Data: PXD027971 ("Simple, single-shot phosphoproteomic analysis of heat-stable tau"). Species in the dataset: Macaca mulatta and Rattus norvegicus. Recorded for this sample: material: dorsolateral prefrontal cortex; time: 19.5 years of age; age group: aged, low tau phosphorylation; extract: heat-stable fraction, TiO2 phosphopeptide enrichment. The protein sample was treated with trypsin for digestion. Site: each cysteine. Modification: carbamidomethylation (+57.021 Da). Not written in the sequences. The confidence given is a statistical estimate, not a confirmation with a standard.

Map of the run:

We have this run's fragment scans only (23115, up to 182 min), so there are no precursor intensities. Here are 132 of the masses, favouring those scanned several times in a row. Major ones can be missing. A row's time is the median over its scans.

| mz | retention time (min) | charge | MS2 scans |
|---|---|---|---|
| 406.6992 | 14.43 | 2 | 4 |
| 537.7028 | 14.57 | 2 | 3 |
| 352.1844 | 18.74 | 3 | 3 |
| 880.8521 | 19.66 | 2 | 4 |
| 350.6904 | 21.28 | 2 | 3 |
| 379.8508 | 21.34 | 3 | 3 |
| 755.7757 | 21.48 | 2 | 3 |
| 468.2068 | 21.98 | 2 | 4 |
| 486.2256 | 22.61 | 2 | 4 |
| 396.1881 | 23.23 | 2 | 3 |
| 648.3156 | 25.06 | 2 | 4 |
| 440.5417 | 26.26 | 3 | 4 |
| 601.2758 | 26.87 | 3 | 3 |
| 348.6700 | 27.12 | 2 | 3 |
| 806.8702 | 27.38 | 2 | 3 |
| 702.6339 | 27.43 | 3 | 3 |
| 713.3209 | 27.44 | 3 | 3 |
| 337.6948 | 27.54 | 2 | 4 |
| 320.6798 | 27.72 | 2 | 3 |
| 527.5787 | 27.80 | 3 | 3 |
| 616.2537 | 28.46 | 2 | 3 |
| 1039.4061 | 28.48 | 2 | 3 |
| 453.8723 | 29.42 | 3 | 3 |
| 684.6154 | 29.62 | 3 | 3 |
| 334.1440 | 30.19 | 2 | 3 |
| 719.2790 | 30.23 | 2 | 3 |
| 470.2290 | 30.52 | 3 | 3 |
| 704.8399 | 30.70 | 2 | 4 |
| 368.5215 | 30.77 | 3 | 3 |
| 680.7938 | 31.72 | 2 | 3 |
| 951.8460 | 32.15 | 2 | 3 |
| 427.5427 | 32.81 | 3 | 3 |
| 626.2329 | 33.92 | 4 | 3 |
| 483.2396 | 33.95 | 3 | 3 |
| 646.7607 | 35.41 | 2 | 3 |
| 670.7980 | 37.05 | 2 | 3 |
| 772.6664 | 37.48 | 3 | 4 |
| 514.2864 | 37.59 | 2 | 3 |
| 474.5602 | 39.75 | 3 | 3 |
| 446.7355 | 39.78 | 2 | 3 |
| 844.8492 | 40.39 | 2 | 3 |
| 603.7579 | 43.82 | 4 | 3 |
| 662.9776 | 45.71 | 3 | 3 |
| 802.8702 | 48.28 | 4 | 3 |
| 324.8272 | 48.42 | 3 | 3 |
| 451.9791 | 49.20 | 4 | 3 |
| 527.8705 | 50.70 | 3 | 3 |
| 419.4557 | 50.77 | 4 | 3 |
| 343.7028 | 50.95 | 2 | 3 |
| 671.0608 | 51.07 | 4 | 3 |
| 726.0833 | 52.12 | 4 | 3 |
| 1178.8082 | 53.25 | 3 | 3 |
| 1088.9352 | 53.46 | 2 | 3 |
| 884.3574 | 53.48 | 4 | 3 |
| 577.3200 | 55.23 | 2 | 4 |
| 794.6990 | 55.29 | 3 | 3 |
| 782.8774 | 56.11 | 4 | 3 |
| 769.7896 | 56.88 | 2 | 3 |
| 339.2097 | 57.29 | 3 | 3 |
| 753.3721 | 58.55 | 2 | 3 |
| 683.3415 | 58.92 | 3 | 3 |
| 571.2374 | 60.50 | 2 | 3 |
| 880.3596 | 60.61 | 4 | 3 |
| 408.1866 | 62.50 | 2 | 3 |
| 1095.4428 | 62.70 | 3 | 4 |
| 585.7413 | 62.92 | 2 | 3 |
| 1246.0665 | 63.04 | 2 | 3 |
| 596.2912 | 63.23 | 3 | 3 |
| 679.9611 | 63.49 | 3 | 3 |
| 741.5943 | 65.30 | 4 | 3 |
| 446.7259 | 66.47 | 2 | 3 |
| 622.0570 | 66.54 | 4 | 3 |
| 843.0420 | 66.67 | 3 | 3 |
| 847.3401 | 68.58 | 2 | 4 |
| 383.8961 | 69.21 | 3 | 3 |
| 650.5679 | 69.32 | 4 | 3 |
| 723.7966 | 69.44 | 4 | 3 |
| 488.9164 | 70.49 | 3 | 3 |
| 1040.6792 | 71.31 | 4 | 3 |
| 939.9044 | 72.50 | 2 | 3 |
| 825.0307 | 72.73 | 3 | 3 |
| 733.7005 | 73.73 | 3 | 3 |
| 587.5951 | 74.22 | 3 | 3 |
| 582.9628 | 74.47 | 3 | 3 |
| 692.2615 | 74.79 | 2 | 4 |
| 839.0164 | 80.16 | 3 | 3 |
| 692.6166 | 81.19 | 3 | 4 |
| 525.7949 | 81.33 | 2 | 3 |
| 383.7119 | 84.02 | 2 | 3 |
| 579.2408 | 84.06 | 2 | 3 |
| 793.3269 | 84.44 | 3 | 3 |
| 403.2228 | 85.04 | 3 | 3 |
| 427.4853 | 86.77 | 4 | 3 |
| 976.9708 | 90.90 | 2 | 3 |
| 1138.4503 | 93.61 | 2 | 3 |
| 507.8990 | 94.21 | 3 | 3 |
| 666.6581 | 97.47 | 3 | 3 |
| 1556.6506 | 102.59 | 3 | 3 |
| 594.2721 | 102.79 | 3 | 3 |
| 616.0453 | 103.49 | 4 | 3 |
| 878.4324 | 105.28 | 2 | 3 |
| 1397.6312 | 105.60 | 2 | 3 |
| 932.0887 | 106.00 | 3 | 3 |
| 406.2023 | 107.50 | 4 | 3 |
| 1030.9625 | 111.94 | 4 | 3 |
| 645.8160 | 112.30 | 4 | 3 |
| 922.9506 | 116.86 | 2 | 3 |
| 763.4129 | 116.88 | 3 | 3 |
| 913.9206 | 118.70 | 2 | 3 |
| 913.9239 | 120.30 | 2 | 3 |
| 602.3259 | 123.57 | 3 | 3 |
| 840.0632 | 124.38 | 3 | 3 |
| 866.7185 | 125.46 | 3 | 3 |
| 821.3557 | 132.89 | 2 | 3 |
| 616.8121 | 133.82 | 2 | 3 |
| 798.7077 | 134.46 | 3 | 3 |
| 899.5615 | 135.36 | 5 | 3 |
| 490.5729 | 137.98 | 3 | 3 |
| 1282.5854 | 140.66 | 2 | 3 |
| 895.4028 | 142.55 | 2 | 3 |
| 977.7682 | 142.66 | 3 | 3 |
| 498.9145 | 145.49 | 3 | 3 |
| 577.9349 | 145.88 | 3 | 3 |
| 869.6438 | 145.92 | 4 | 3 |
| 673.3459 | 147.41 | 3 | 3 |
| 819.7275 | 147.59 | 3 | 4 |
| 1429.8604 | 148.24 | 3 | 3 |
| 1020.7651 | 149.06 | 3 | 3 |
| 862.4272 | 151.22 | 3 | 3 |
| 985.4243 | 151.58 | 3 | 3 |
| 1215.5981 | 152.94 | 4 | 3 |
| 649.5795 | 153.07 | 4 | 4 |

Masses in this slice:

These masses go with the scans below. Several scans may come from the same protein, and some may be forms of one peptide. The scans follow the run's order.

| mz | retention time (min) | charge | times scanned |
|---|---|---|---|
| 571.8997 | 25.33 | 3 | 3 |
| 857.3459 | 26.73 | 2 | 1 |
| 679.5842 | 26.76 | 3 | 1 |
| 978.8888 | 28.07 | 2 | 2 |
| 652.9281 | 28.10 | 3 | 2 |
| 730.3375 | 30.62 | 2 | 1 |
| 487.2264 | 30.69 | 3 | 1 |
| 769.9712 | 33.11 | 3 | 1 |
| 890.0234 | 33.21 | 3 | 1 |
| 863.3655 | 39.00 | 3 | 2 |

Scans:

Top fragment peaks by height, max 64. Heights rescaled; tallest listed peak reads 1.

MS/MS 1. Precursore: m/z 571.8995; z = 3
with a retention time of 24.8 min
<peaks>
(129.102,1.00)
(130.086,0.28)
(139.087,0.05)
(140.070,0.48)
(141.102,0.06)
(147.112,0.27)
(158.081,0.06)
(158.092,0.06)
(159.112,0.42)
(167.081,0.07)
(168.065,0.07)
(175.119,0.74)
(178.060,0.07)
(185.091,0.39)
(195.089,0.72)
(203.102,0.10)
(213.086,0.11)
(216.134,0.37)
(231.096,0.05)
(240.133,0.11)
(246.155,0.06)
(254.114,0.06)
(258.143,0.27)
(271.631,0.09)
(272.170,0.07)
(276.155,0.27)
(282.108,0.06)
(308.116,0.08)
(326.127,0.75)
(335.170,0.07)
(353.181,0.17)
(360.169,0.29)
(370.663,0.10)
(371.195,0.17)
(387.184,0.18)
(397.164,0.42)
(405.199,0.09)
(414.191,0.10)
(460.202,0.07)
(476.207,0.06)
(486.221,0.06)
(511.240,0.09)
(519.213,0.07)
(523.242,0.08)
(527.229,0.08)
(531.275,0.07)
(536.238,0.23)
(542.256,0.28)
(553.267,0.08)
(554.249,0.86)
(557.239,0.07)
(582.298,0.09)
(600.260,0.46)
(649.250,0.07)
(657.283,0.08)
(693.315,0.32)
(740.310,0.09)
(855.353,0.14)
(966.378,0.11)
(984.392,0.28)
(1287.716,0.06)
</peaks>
Proposed peptide: ETSVSKEDT[+79.9663]DHEEK [good]; ETSVS[+79.9663]KEDTDHEEK [speculative]
Positional isomers that this scan does not fully resolve.
Protein: PC4 and SFRS1-interacting protein (PSIP1, F6W6Z6)
Explained peaks, taking the likeliest candidate:
y(1)+: 147.112
y(2)+: 276.155
y(3)+: 405.199
y(3)++: 203.102
y(4)+: 542.256
y(4)++: 271.631
y(5)+: 657.283
y(10)++: 649.250
b(2)+: 231.096
y(1)-H2O+: 129.102
y(1)-NH3+: 130.086
y(2)-H2O+: 258.143
y(3)-H2O+: 387.184
y(6)-H3PO4++: 370.663
y(7)-H3PO4+: 855.353
y(8)-H3PO4+: 984.392
y(10)-H3PO4++: 600.260
y(12)-H3PO4++: 693.315
b(2)-H2O+: 213.086
b(5)-H2O+: 486.221
internal-SKED: 460.202

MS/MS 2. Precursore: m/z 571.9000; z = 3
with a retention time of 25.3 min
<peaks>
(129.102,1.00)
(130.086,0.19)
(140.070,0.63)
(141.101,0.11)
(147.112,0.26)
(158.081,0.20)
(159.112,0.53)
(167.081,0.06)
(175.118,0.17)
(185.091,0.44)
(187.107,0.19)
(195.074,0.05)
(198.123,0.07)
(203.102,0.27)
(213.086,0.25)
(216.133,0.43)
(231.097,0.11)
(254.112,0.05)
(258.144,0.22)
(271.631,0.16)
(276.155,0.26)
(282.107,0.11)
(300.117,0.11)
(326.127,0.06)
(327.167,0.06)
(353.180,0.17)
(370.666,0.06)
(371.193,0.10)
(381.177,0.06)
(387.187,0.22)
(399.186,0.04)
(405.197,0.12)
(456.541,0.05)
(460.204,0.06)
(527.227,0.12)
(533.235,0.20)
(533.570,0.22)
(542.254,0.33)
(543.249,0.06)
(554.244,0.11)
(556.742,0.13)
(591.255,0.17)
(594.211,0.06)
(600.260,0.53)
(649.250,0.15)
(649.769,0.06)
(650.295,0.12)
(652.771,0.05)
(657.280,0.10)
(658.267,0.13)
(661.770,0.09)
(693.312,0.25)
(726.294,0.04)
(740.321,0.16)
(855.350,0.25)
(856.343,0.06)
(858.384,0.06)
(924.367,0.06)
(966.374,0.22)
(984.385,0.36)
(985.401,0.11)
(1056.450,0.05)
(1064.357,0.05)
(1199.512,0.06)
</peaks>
Same precursor as scan 1. Recurring here: that scan's y(1)+, y(2)+, y(3)+, y(3)++, y(4)+, y(4)++, y(5)+ and y(10)++.
Proposed peptide: ETSVSKEDT[+79.9663]DHEEK [firm]
Protein: PC4 and SFRS1-interacting protein (PSIP1, F6W6Z6)
Explained peaks:
y(1)+: 147.112
y(2)+: 276.155
y(3)+: 405.197
y(3)++: 203.102
y(4)+: 542.254
y(4)++: 271.631
y(5)+: 657.280
y(10)++: 649.250
b(2)+: 231.097
y(1)-H2O+: 129.102
y(1)-NH3+: 130.086
y(2)-H2O+: 258.144
y(3)-H2O+: 387.187
y(6)-H3PO4+: 740.321
y(6)-H3PO4++: 370.666
y(7)-H3PO4+: 855.350
y(8)-H3PO4+: 984.385
y(8)-H2O+: 1064.357
y(9)-H3PO4++: 556.742
y(10)-H3PO4+: 1199.512
y(10)-H3PO4++: 600.260
y(12)-H3PO4++: 693.312
b(2)-H2O+: 213.086
b(3)-H2O+: 300.117
b(4)-H2O+: 399.186
b(8)-H2O+: 858.384
internal-SV-CO: 159.112
internal-SV: 187.107
internal-SK-H2O: 198.123
internal-SK: 216.133
internal-SKED: 460.204

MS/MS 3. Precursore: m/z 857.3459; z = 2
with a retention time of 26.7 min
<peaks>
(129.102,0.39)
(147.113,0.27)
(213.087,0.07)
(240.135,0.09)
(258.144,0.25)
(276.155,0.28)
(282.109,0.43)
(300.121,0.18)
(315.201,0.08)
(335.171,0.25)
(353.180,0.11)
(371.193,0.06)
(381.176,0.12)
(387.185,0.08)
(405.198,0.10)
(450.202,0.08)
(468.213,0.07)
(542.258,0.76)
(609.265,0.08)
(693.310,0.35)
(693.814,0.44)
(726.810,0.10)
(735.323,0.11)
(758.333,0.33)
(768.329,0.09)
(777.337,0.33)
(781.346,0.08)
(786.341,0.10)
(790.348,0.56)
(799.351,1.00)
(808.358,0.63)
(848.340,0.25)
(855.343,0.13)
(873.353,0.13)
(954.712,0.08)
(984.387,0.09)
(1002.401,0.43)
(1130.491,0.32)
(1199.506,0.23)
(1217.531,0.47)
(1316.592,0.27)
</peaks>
The same neutral mass as scan 1, in a different charge state, but 2 min later. A modification may sit on another residue here, which would move the fragments between the two sites. The peaks in common include that scan's y(1)+, y(2)+, y(3)+ and y(4)+.
Proposed peptide: ETS[+79.9663]VSKEDTDHEEK [good]; ET[+79.9663]SVSKEDTDHEEK [speculative]
Positional isomers that this scan does not fully resolve.
Protein: PC4 and SFRS1-interacting protein (PSIP1, F6W6Z6)
Explained peaks, taking the likeliest candidate:
y(1)+: 147.113
y(2)+: 276.155
y(3)+: 405.198
y(4)+: 542.258
y(6)+: 758.333
y(7)+: 873.353
y(8)+: 1002.401
y(9)+: 1130.491
y(10)+: 1217.531
y(10)++: 609.265
y(11)+: 1316.592
y(1)-H2O+: 129.102
y(2)-H2O+: 258.144
y(3)-H2O+: 387.185
y(7)-H2O+: 855.343
y(8)-H2O+: 984.387
y(10)-H2O+: 1199.506
y(12)-H3PO4++: 693.310
b(2)-H2O+: 213.087
b(3)-H3PO4+: 300.121
precursor-H3PO4++: 808.358
precursor-H2O++: 848.340
internal-VSK: 315.201
y(12)-H3PO4++ isotope: 693.814

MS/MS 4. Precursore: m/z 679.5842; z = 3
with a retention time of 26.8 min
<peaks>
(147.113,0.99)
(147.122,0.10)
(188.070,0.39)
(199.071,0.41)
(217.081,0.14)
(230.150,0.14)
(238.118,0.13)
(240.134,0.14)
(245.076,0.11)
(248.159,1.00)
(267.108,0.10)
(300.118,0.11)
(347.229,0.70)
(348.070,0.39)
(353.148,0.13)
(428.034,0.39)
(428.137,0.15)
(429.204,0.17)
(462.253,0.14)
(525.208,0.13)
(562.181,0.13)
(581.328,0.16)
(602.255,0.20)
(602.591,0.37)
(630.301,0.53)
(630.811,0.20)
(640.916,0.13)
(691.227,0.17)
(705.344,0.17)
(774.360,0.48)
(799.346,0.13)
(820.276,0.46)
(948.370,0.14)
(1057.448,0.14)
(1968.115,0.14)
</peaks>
Proposed peptide: EDT[+79.9663]DHEEKTS[+79.9663]NEDVTK [fair]; EDTDHEEKT[+79.9663]S[+79.9663]NEDVTK [speculative]; EDT[+79.9663]DHEEKT[+79.9663]SNEDVTK [speculative]
Positional isomers that this scan does not fully resolve.
Protein: PC4 and SFRS1-interacting protein (PSIP1, F6W6Z6)
Explained peaks, taking the likeliest candidate:
y(1)+: 147.113
y(2)+: 248.159
y(3)+: 347.229
y(4)+: 462.253
y(6)+: 705.344
b(2)+: 245.076
y(2)-H2O+: 230.150
y(7)-H3PO4+: 774.360
a(2)+: 217.081
internal-HE: 267.108

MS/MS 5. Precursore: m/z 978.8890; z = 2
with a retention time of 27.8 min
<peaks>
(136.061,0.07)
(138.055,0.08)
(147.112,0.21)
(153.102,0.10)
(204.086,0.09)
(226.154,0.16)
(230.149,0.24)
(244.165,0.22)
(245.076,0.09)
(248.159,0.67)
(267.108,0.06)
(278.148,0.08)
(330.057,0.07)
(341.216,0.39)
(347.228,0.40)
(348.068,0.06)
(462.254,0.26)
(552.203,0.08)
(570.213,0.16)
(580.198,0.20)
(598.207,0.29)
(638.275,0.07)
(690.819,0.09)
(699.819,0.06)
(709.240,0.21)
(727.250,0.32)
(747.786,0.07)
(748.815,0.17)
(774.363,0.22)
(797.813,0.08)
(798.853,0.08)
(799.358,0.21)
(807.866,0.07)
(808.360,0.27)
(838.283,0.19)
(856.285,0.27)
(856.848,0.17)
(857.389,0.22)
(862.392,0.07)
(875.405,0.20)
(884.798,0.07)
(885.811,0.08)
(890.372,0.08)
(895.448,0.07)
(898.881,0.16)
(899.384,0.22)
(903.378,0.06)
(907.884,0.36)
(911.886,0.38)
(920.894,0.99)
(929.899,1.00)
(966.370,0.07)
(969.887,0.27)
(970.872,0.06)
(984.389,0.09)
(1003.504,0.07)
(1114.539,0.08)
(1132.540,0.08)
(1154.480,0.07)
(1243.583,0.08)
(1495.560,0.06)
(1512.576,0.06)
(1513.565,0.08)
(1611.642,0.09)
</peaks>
Proposed peptide: EDTDHEEKTS[+79.9663]NEDVTK [good]; EDTDHEEKT[+79.9663]SNEDVTK [speculative]
Positional isomers that this scan does not fully resolve.
Protein: PC4 and SFRS1-interacting protein (PSIP1, F6W6Z6)
Explained peaks, taking the likeliest candidate:
y(1)+: 147.112
y(2)+: 248.159
y(3)+: 347.228
y(4)+: 462.254
y(12)++: 748.815
y(13)+: 1611.642
y(14)++: 856.848
b(2)+: 245.076
b(5)+: 598.207
b(6)+: 727.250
b(7)+: 856.285
b(8)+: 984.389
y(2)-H2O+: 230.149
y(7)-H3PO4+: 774.363
y(8)-H3PO4+: 875.405
y(9)-H3PO4+: 1003.504
y(10)-H3PO4+: 1132.540
y(12)-H3PO4++: 699.819
y(13)-NH3++: 797.813
y(14)-H3PO4++: 807.866
b(5)-H2O+: 580.198
b(6)-H2O+: 709.240
b(7)-H2O+: 838.283
b(8)-H2O+: 966.370
b(13)-H3PO4+: 1512.576
a(5)+: 570.213
precursor-H3PO4++: 929.899
precursor-H2O++: 969.887
internal-HE: 267.108

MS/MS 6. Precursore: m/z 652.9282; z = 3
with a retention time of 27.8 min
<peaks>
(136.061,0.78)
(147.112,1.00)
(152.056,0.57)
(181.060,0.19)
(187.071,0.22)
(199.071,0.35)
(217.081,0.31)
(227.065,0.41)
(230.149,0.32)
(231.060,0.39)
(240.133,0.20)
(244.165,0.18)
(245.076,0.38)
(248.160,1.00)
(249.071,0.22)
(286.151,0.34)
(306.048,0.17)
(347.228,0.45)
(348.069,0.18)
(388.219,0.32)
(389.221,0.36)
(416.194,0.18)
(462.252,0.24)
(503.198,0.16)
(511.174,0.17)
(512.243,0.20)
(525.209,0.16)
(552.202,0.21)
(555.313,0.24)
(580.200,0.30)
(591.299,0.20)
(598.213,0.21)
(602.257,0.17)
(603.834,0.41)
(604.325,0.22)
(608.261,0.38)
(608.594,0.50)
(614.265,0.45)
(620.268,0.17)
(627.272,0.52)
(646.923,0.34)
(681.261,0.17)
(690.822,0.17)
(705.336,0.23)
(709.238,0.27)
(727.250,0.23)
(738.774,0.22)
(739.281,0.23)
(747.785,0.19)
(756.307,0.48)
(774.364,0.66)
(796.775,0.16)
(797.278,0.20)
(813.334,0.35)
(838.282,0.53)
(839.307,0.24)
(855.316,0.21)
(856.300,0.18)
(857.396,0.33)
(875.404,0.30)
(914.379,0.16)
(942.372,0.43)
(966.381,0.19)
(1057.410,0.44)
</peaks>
The same neutral mass as scan 5, in a different charge state and at about the same time. Shared peaks include that scan's b(2)+, b(5)+, b(6)+, b(7)+, y(1)+, y(2)+, y(3)+ and y(4)+.
Proposed peptide: EDTDHEEKTS[+79.9663]NEDVTK [good]; EDTDHEEKT[+79.9663]SNEDVTK [speculative]
Positional isomers that this scan does not fully resolve.
Protein: PC4 and SFRS1-interacting protein (PSIP1, F6W6Z6)
Explained peaks, taking the likeliest candidate:
y(1)+: 147.112
y(2)+: 248.160
y(3)+: 347.228
y(4)+: 462.252
y(5)+: 591.299
y(6)+: 705.336
y(15)++: 914.379
b(2)+: 245.076
b(5)+: 598.213
b(6)+: 727.250
b(7)+: 856.300
b(14)++: 855.316
y(2)-H2O+: 230.149
y(7)-H3PO4+: 774.364
y(8)-H3PO4+: 875.404
b(2)-H2O+: 227.065
b(5)-H2O+: 580.200
b(6)-H2O+: 709.238
b(7)-H2O+: 838.282
b(8)-H2O+: 966.381
b(13)-H2O++: 796.775
b(13)-NH3++: 797.278
a(2)+: 217.081
precursor-H3PO4+++: 620.268
precursor-H2O+++: 646.923
internal-DHEE: 511.174
Apparently also in the isolation window: REPEDEGEDDD (2+), giving y(2)+ 249.071, b(2)+ 286.151, b(4)+ 512.243, b(5)+ 627.272, b(7)+ 813.334, b(8)+ 942.372, b(9)+ 1057.410

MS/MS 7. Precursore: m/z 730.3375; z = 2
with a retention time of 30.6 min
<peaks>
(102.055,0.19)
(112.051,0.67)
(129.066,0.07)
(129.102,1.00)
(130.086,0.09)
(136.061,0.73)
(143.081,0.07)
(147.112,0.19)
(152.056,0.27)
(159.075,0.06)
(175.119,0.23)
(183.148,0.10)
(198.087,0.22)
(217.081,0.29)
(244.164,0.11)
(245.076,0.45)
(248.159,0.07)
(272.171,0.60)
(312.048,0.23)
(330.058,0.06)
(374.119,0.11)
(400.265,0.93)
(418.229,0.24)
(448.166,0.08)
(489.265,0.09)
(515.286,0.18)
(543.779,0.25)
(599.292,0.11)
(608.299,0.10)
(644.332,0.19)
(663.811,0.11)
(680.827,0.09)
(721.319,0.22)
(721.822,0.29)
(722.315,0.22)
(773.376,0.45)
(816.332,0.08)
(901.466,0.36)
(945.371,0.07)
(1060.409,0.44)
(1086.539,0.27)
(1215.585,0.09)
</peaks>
Proposed peptide: DEEGQKEEDKPR [firm]
Protein: PC4 and SFRS1-interacting protein (PSIP1, F6W6Z6)
Explained peaks:
y(1)+: 175.119
y(2)+: 272.171
y(3)+: 400.265
y(4)+: 515.286
y(5)+: 644.332
y(6)+: 773.376
y(7)+: 901.466
y(9)+: 1086.539
y(9)++: 543.779
y(10)+: 1215.585
y(10)++: 608.299
b(2)+: 245.076
b(3)+: 374.119
b(7)+: 816.332
b(8)+: 945.371
b(9)+: 1060.409
y(10)-H2O++: 599.292
y(11)-H2O++: 663.811
a(2)+: 217.081
precursor-H2O++: 721.319
precursor-NH3++: 721.822
imm(E): 102.055

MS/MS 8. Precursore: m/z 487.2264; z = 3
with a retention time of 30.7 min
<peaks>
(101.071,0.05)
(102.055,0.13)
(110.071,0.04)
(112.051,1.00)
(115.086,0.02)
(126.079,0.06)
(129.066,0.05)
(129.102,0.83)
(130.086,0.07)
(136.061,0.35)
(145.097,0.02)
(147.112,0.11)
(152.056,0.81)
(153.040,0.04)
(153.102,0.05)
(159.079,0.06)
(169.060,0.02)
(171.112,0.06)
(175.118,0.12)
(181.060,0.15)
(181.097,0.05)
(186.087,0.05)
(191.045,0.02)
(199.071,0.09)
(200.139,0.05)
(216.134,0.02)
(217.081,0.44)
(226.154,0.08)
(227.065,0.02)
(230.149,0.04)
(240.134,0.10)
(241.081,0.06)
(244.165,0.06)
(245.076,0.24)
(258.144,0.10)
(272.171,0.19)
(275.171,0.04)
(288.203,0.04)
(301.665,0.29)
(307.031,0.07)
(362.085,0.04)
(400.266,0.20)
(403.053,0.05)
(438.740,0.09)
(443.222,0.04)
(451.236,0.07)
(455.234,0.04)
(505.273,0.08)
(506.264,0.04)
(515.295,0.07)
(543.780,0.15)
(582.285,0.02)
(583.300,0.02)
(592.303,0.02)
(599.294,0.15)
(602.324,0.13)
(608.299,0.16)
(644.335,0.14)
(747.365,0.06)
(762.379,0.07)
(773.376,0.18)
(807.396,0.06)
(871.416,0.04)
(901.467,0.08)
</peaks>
The same neutral mass as scan 7, in a different charge state and at about the same time. Shared peaks include that scan's y(2)+, y(3)+, y(4)+, y(5)+, y(6)+, y(7)+, y(9)++ and y(10)++.
Proposed peptide: DEEGQKEEDKPR [firm]
Protein: PC4 and SFRS1-interacting protein (PSIP1, F6W6Z6)
Explained peaks:
y(1)+: 175.118
y(2)+: 272.171
y(3)+: 400.266
y(4)+: 515.295
y(5)+: 644.335
y(6)+: 773.376
y(7)+: 901.467
y(7)++: 451.236
y(9)++: 543.780
y(10)++: 608.299
b(2)+: 245.076
y(8)-H2O++: 506.264
y(10)-H2O++: 599.294
b(2)-H2O+: 227.065
a(2)+: 217.081
internal-EGQK: 443.222
imm(Q): 101.071
imm(E): 102.055

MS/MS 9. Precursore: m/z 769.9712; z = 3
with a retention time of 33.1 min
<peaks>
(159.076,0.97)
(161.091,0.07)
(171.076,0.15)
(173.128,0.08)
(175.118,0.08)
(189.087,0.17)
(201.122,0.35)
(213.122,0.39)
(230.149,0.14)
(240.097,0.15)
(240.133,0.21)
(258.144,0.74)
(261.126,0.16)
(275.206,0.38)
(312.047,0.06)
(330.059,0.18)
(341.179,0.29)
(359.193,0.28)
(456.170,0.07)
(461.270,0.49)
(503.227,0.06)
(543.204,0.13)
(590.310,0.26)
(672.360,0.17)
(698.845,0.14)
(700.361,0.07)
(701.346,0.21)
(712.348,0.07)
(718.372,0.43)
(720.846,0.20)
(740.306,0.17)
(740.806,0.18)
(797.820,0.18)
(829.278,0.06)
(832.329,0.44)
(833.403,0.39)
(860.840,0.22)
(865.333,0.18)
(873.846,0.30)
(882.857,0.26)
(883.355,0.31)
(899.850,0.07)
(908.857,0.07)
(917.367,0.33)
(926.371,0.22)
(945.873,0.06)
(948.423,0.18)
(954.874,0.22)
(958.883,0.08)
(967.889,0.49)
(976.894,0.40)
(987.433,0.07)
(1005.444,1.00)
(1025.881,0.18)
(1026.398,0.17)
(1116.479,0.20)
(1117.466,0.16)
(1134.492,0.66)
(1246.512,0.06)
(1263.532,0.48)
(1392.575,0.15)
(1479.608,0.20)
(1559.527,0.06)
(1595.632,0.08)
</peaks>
Proposed peptide: TGVTSTS[+79.9663]DSEEEGDDQEGEKK [good]; TGVTST[+79.9663]SDSEEEGDDQEGEKK [speculative]
Positional isomers that this scan does not fully resolve.
Protein: PC4 and SFRS1-interacting protein (PSIP1, F6W6Z6)
Explained peaks, taking the likeliest candidate:
y(2)+: 275.206
y(4)+: 461.270
y(5)+: 590.310
y(6)+: 718.372
y(7)+: 833.403
y(8)+: 948.423
y(9)+: 1005.444
y(9)++: 503.227
y(10)+: 1134.492
y(11)+: 1263.532
y(12)+: 1392.575
y(13)+: 1479.608
y(13)++: 740.306
y(14)++: 797.820
y(18)++: 1025.881
b(2)+: 159.076
b(3)+: 258.144
b(4)+: 359.193
y(6)-H2O+: 700.361
y(6)-NH3+: 701.346
y(9)-H2O+: 987.433
y(10)-H2O+: 1116.479
y(10)-NH3+: 1117.466
y(11)-NH3+: 1246.512
y(15)-H3PO4++: 832.329
y(16)-H3PO4++: 882.857
y(17)-H3PO4++: 926.371
y(18)-H3PO4++: 976.894
b(3)-H2O+: 240.133
b(4)-H2O+: 341.179
a(3)+: 230.149
internal-TS-CO: 161.091
internal-TS-H2O: 171.076
internal-VT-CO: 173.128
internal-TS: 189.087
internal-VT: 201.122
y(13)++ isotope: 740.806
y(16)-H3PO4++ isotope: 883.355

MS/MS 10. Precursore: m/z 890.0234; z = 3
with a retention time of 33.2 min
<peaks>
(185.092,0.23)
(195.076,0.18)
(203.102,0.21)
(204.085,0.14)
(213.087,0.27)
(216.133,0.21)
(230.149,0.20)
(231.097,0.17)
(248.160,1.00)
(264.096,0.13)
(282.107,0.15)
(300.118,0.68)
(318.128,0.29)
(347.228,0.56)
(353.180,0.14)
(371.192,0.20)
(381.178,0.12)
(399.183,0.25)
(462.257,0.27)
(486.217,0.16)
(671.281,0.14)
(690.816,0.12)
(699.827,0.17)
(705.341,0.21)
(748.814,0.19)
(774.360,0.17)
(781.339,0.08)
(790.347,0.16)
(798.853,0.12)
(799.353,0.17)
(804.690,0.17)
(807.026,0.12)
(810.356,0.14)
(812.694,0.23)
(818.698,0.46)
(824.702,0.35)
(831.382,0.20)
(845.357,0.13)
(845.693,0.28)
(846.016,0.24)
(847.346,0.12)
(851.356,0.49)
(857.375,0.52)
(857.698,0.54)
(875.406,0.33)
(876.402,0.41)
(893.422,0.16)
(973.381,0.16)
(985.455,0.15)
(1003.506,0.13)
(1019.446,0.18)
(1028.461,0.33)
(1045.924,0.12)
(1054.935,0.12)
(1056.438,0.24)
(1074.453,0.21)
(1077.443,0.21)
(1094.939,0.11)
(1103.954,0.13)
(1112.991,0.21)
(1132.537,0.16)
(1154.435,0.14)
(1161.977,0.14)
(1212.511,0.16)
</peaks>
Proposed peptide: ETSVSKEDT[+79.9663]DHEEKTS[+79.9663]NEDVTK [tentative]; ETSVS[+79.9663]KEDTDHEEKTS[+79.9663]NEDVTK [tentative]
Positional isomers that this scan does not fully resolve.
Protein: PC4 and SFRS1-interacting protein (PSIP1, F6W6Z6)
Explained peaks, taking the likeliest candidate:
y(2)+: 248.160
y(3)+: 347.228
y(4)+: 462.257
y(6)+: 705.341
y(8)+: 973.381
y(12)++: 748.814
b(2)+: 231.097
b(3)+: 318.128
b(8)+: 876.402
y(2)-H2O+: 230.149
y(7)-H3PO4+: 774.360
y(8)-H3PO4+: 875.406
y(9)-H3PO4+: 1003.506
y(10)-H3PO4+: 1132.537
y(10)-H2O+: 1212.511
y(11)-H2O++: 671.281
y(12)-H3PO4++: 699.827
y(18)-H3PO4++: 1077.443
b(2)-H2O+: 213.087
b(3)-H2O+: 300.118
b(4)-H2O+: 399.183
b(5)-H2O+: 486.217
b(10)-H3PO4+: 1074.453
b(10)-H2O+: 1154.435
b(14)-H3PO4++: 799.353
b(20)-H3PO4++: 1161.977
a(2)+: 203.102
precursor-H3PO4+++: 857.375
internal-SK: 216.133

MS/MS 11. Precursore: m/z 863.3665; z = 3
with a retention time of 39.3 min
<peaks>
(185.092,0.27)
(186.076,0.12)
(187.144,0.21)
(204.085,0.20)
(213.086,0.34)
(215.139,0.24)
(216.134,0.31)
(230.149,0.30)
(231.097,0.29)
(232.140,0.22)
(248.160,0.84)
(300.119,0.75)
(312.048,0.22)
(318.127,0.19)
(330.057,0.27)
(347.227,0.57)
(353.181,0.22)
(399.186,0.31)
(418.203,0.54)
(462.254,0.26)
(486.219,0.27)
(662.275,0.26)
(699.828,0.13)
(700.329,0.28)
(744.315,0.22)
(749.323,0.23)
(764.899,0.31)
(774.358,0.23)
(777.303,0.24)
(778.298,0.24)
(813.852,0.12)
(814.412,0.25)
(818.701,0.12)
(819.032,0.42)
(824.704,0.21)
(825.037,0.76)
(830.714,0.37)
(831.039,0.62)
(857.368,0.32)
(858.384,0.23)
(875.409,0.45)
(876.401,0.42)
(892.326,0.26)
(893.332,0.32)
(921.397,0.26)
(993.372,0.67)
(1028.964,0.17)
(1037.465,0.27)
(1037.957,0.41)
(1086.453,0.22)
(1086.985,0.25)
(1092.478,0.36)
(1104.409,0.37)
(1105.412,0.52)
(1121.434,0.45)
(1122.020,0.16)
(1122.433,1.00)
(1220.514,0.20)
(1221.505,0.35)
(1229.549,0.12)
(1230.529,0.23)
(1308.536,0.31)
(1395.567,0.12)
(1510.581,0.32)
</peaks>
Relative to scan 5, the neutral mass is about 631.31 Da heavier. Shared peaks include that scan's y(2)+, y(3)+ and y(4)+. Shifted by that mass: that scan's b(2)+ to 876.401 (b(8)+ here), b(5)+ to 1229.549 (b(11)+ here).
Proposed peptide: ETSVSKEDTDHEEKTS[+79.9663]NEDVTK [good]; ETSVSKEDTDHEEKT[+79.9663]SNEDVTK [speculative]
Positional isomers that this scan does not fully resolve.
Protein: PC4 and SFRS1-interacting protein (PSIP1, F6W6Z6)
Explained peaks, taking the likeliest candidate:
y(2)+: 248.160
y(3)+: 347.227
y(4)+: 462.254
y(6)++: 353.181
y(10)+: 1230.529
y(18)++: 1086.453
b(2)+: 231.097
b(3)+: 318.127
b(8)+: 876.401
b(10)+: 1092.478
b(11)+: 1229.549
b(13)++: 744.315
b(19)++: 1121.434
b(21)++: 1221.505
y(2)-H2O+: 230.149
y(7)-H3PO4+: 774.358
y(8)-H3PO4+: 875.409
y(12)-H3PO4++: 699.828
y(18)-H3PO4++: 1037.465
y(19)-H3PO4++: 1086.985
b(2)-H2O+: 213.086
b(3)-H2O+: 300.119
b(4)-H2O+: 399.186
b(5)-H2O+: 486.219
b(8)-H2O+: 858.384
precursor-H3PO4+++: 830.714
precursor-H2O+++: 857.368
internal-SK: 216.134
Apparently also in the isolation window: ITDSSVQTDDEDGEGR (2+), giving b(2)+ 215.139, y(2)+ 232.140, y(4)+ 418.203, y(6)+ 662.275, y(7)+ 777.303, y(8)+ 892.326, y(9)+ 993.372

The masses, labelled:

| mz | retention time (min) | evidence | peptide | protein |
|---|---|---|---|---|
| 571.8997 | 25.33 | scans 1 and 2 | ETSVSKEDT[+79.9663]DHEEK | PSIP1 |
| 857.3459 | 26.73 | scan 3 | ETS[+79.9663]VSKEDTDHEEK (site uncertain) | PSIP1 |
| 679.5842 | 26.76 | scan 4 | EDT[+79.9663]DHEEKTS[+79.9663]NEDVTK (site uncertain) | PSIP1 |
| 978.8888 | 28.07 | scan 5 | EDTDHEEKTS[+79.9663]NEDVTK (site uncertain) | PSIP1 |
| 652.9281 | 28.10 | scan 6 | EDTDHEEKTS[+79.9663]NEDVTK (site uncertain) | PSIP1 |
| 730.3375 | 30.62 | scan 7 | DEEGQKEEDKPR | PSIP1 |
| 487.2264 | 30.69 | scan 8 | DEEGQKEEDKPR | PSIP1 |
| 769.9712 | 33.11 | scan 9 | TGVTSTS[+79.9663]DSEEEGDDQEGEKK (site uncertain) | PSIP1 |
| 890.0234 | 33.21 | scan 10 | ETSVSKEDT[+79.9663]DHEEKTS[+79.9663]NEDVTK (site uncertain) | PSIP1 |
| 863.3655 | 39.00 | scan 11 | ETSVSKEDTDHEEKTS[+79.9663]NEDVTK (site uncertain) | PSIP1 |

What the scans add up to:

- Scans 1, 2, 3, 4, 5, 6, 7, 8, 9, 10 and 11: 5 peptides of PC4 and SFRS1-interacting protein (PSIP1, F6W6Z6). These scans cover residues 114-135, 234-245 and 267-287 of its 533 residues.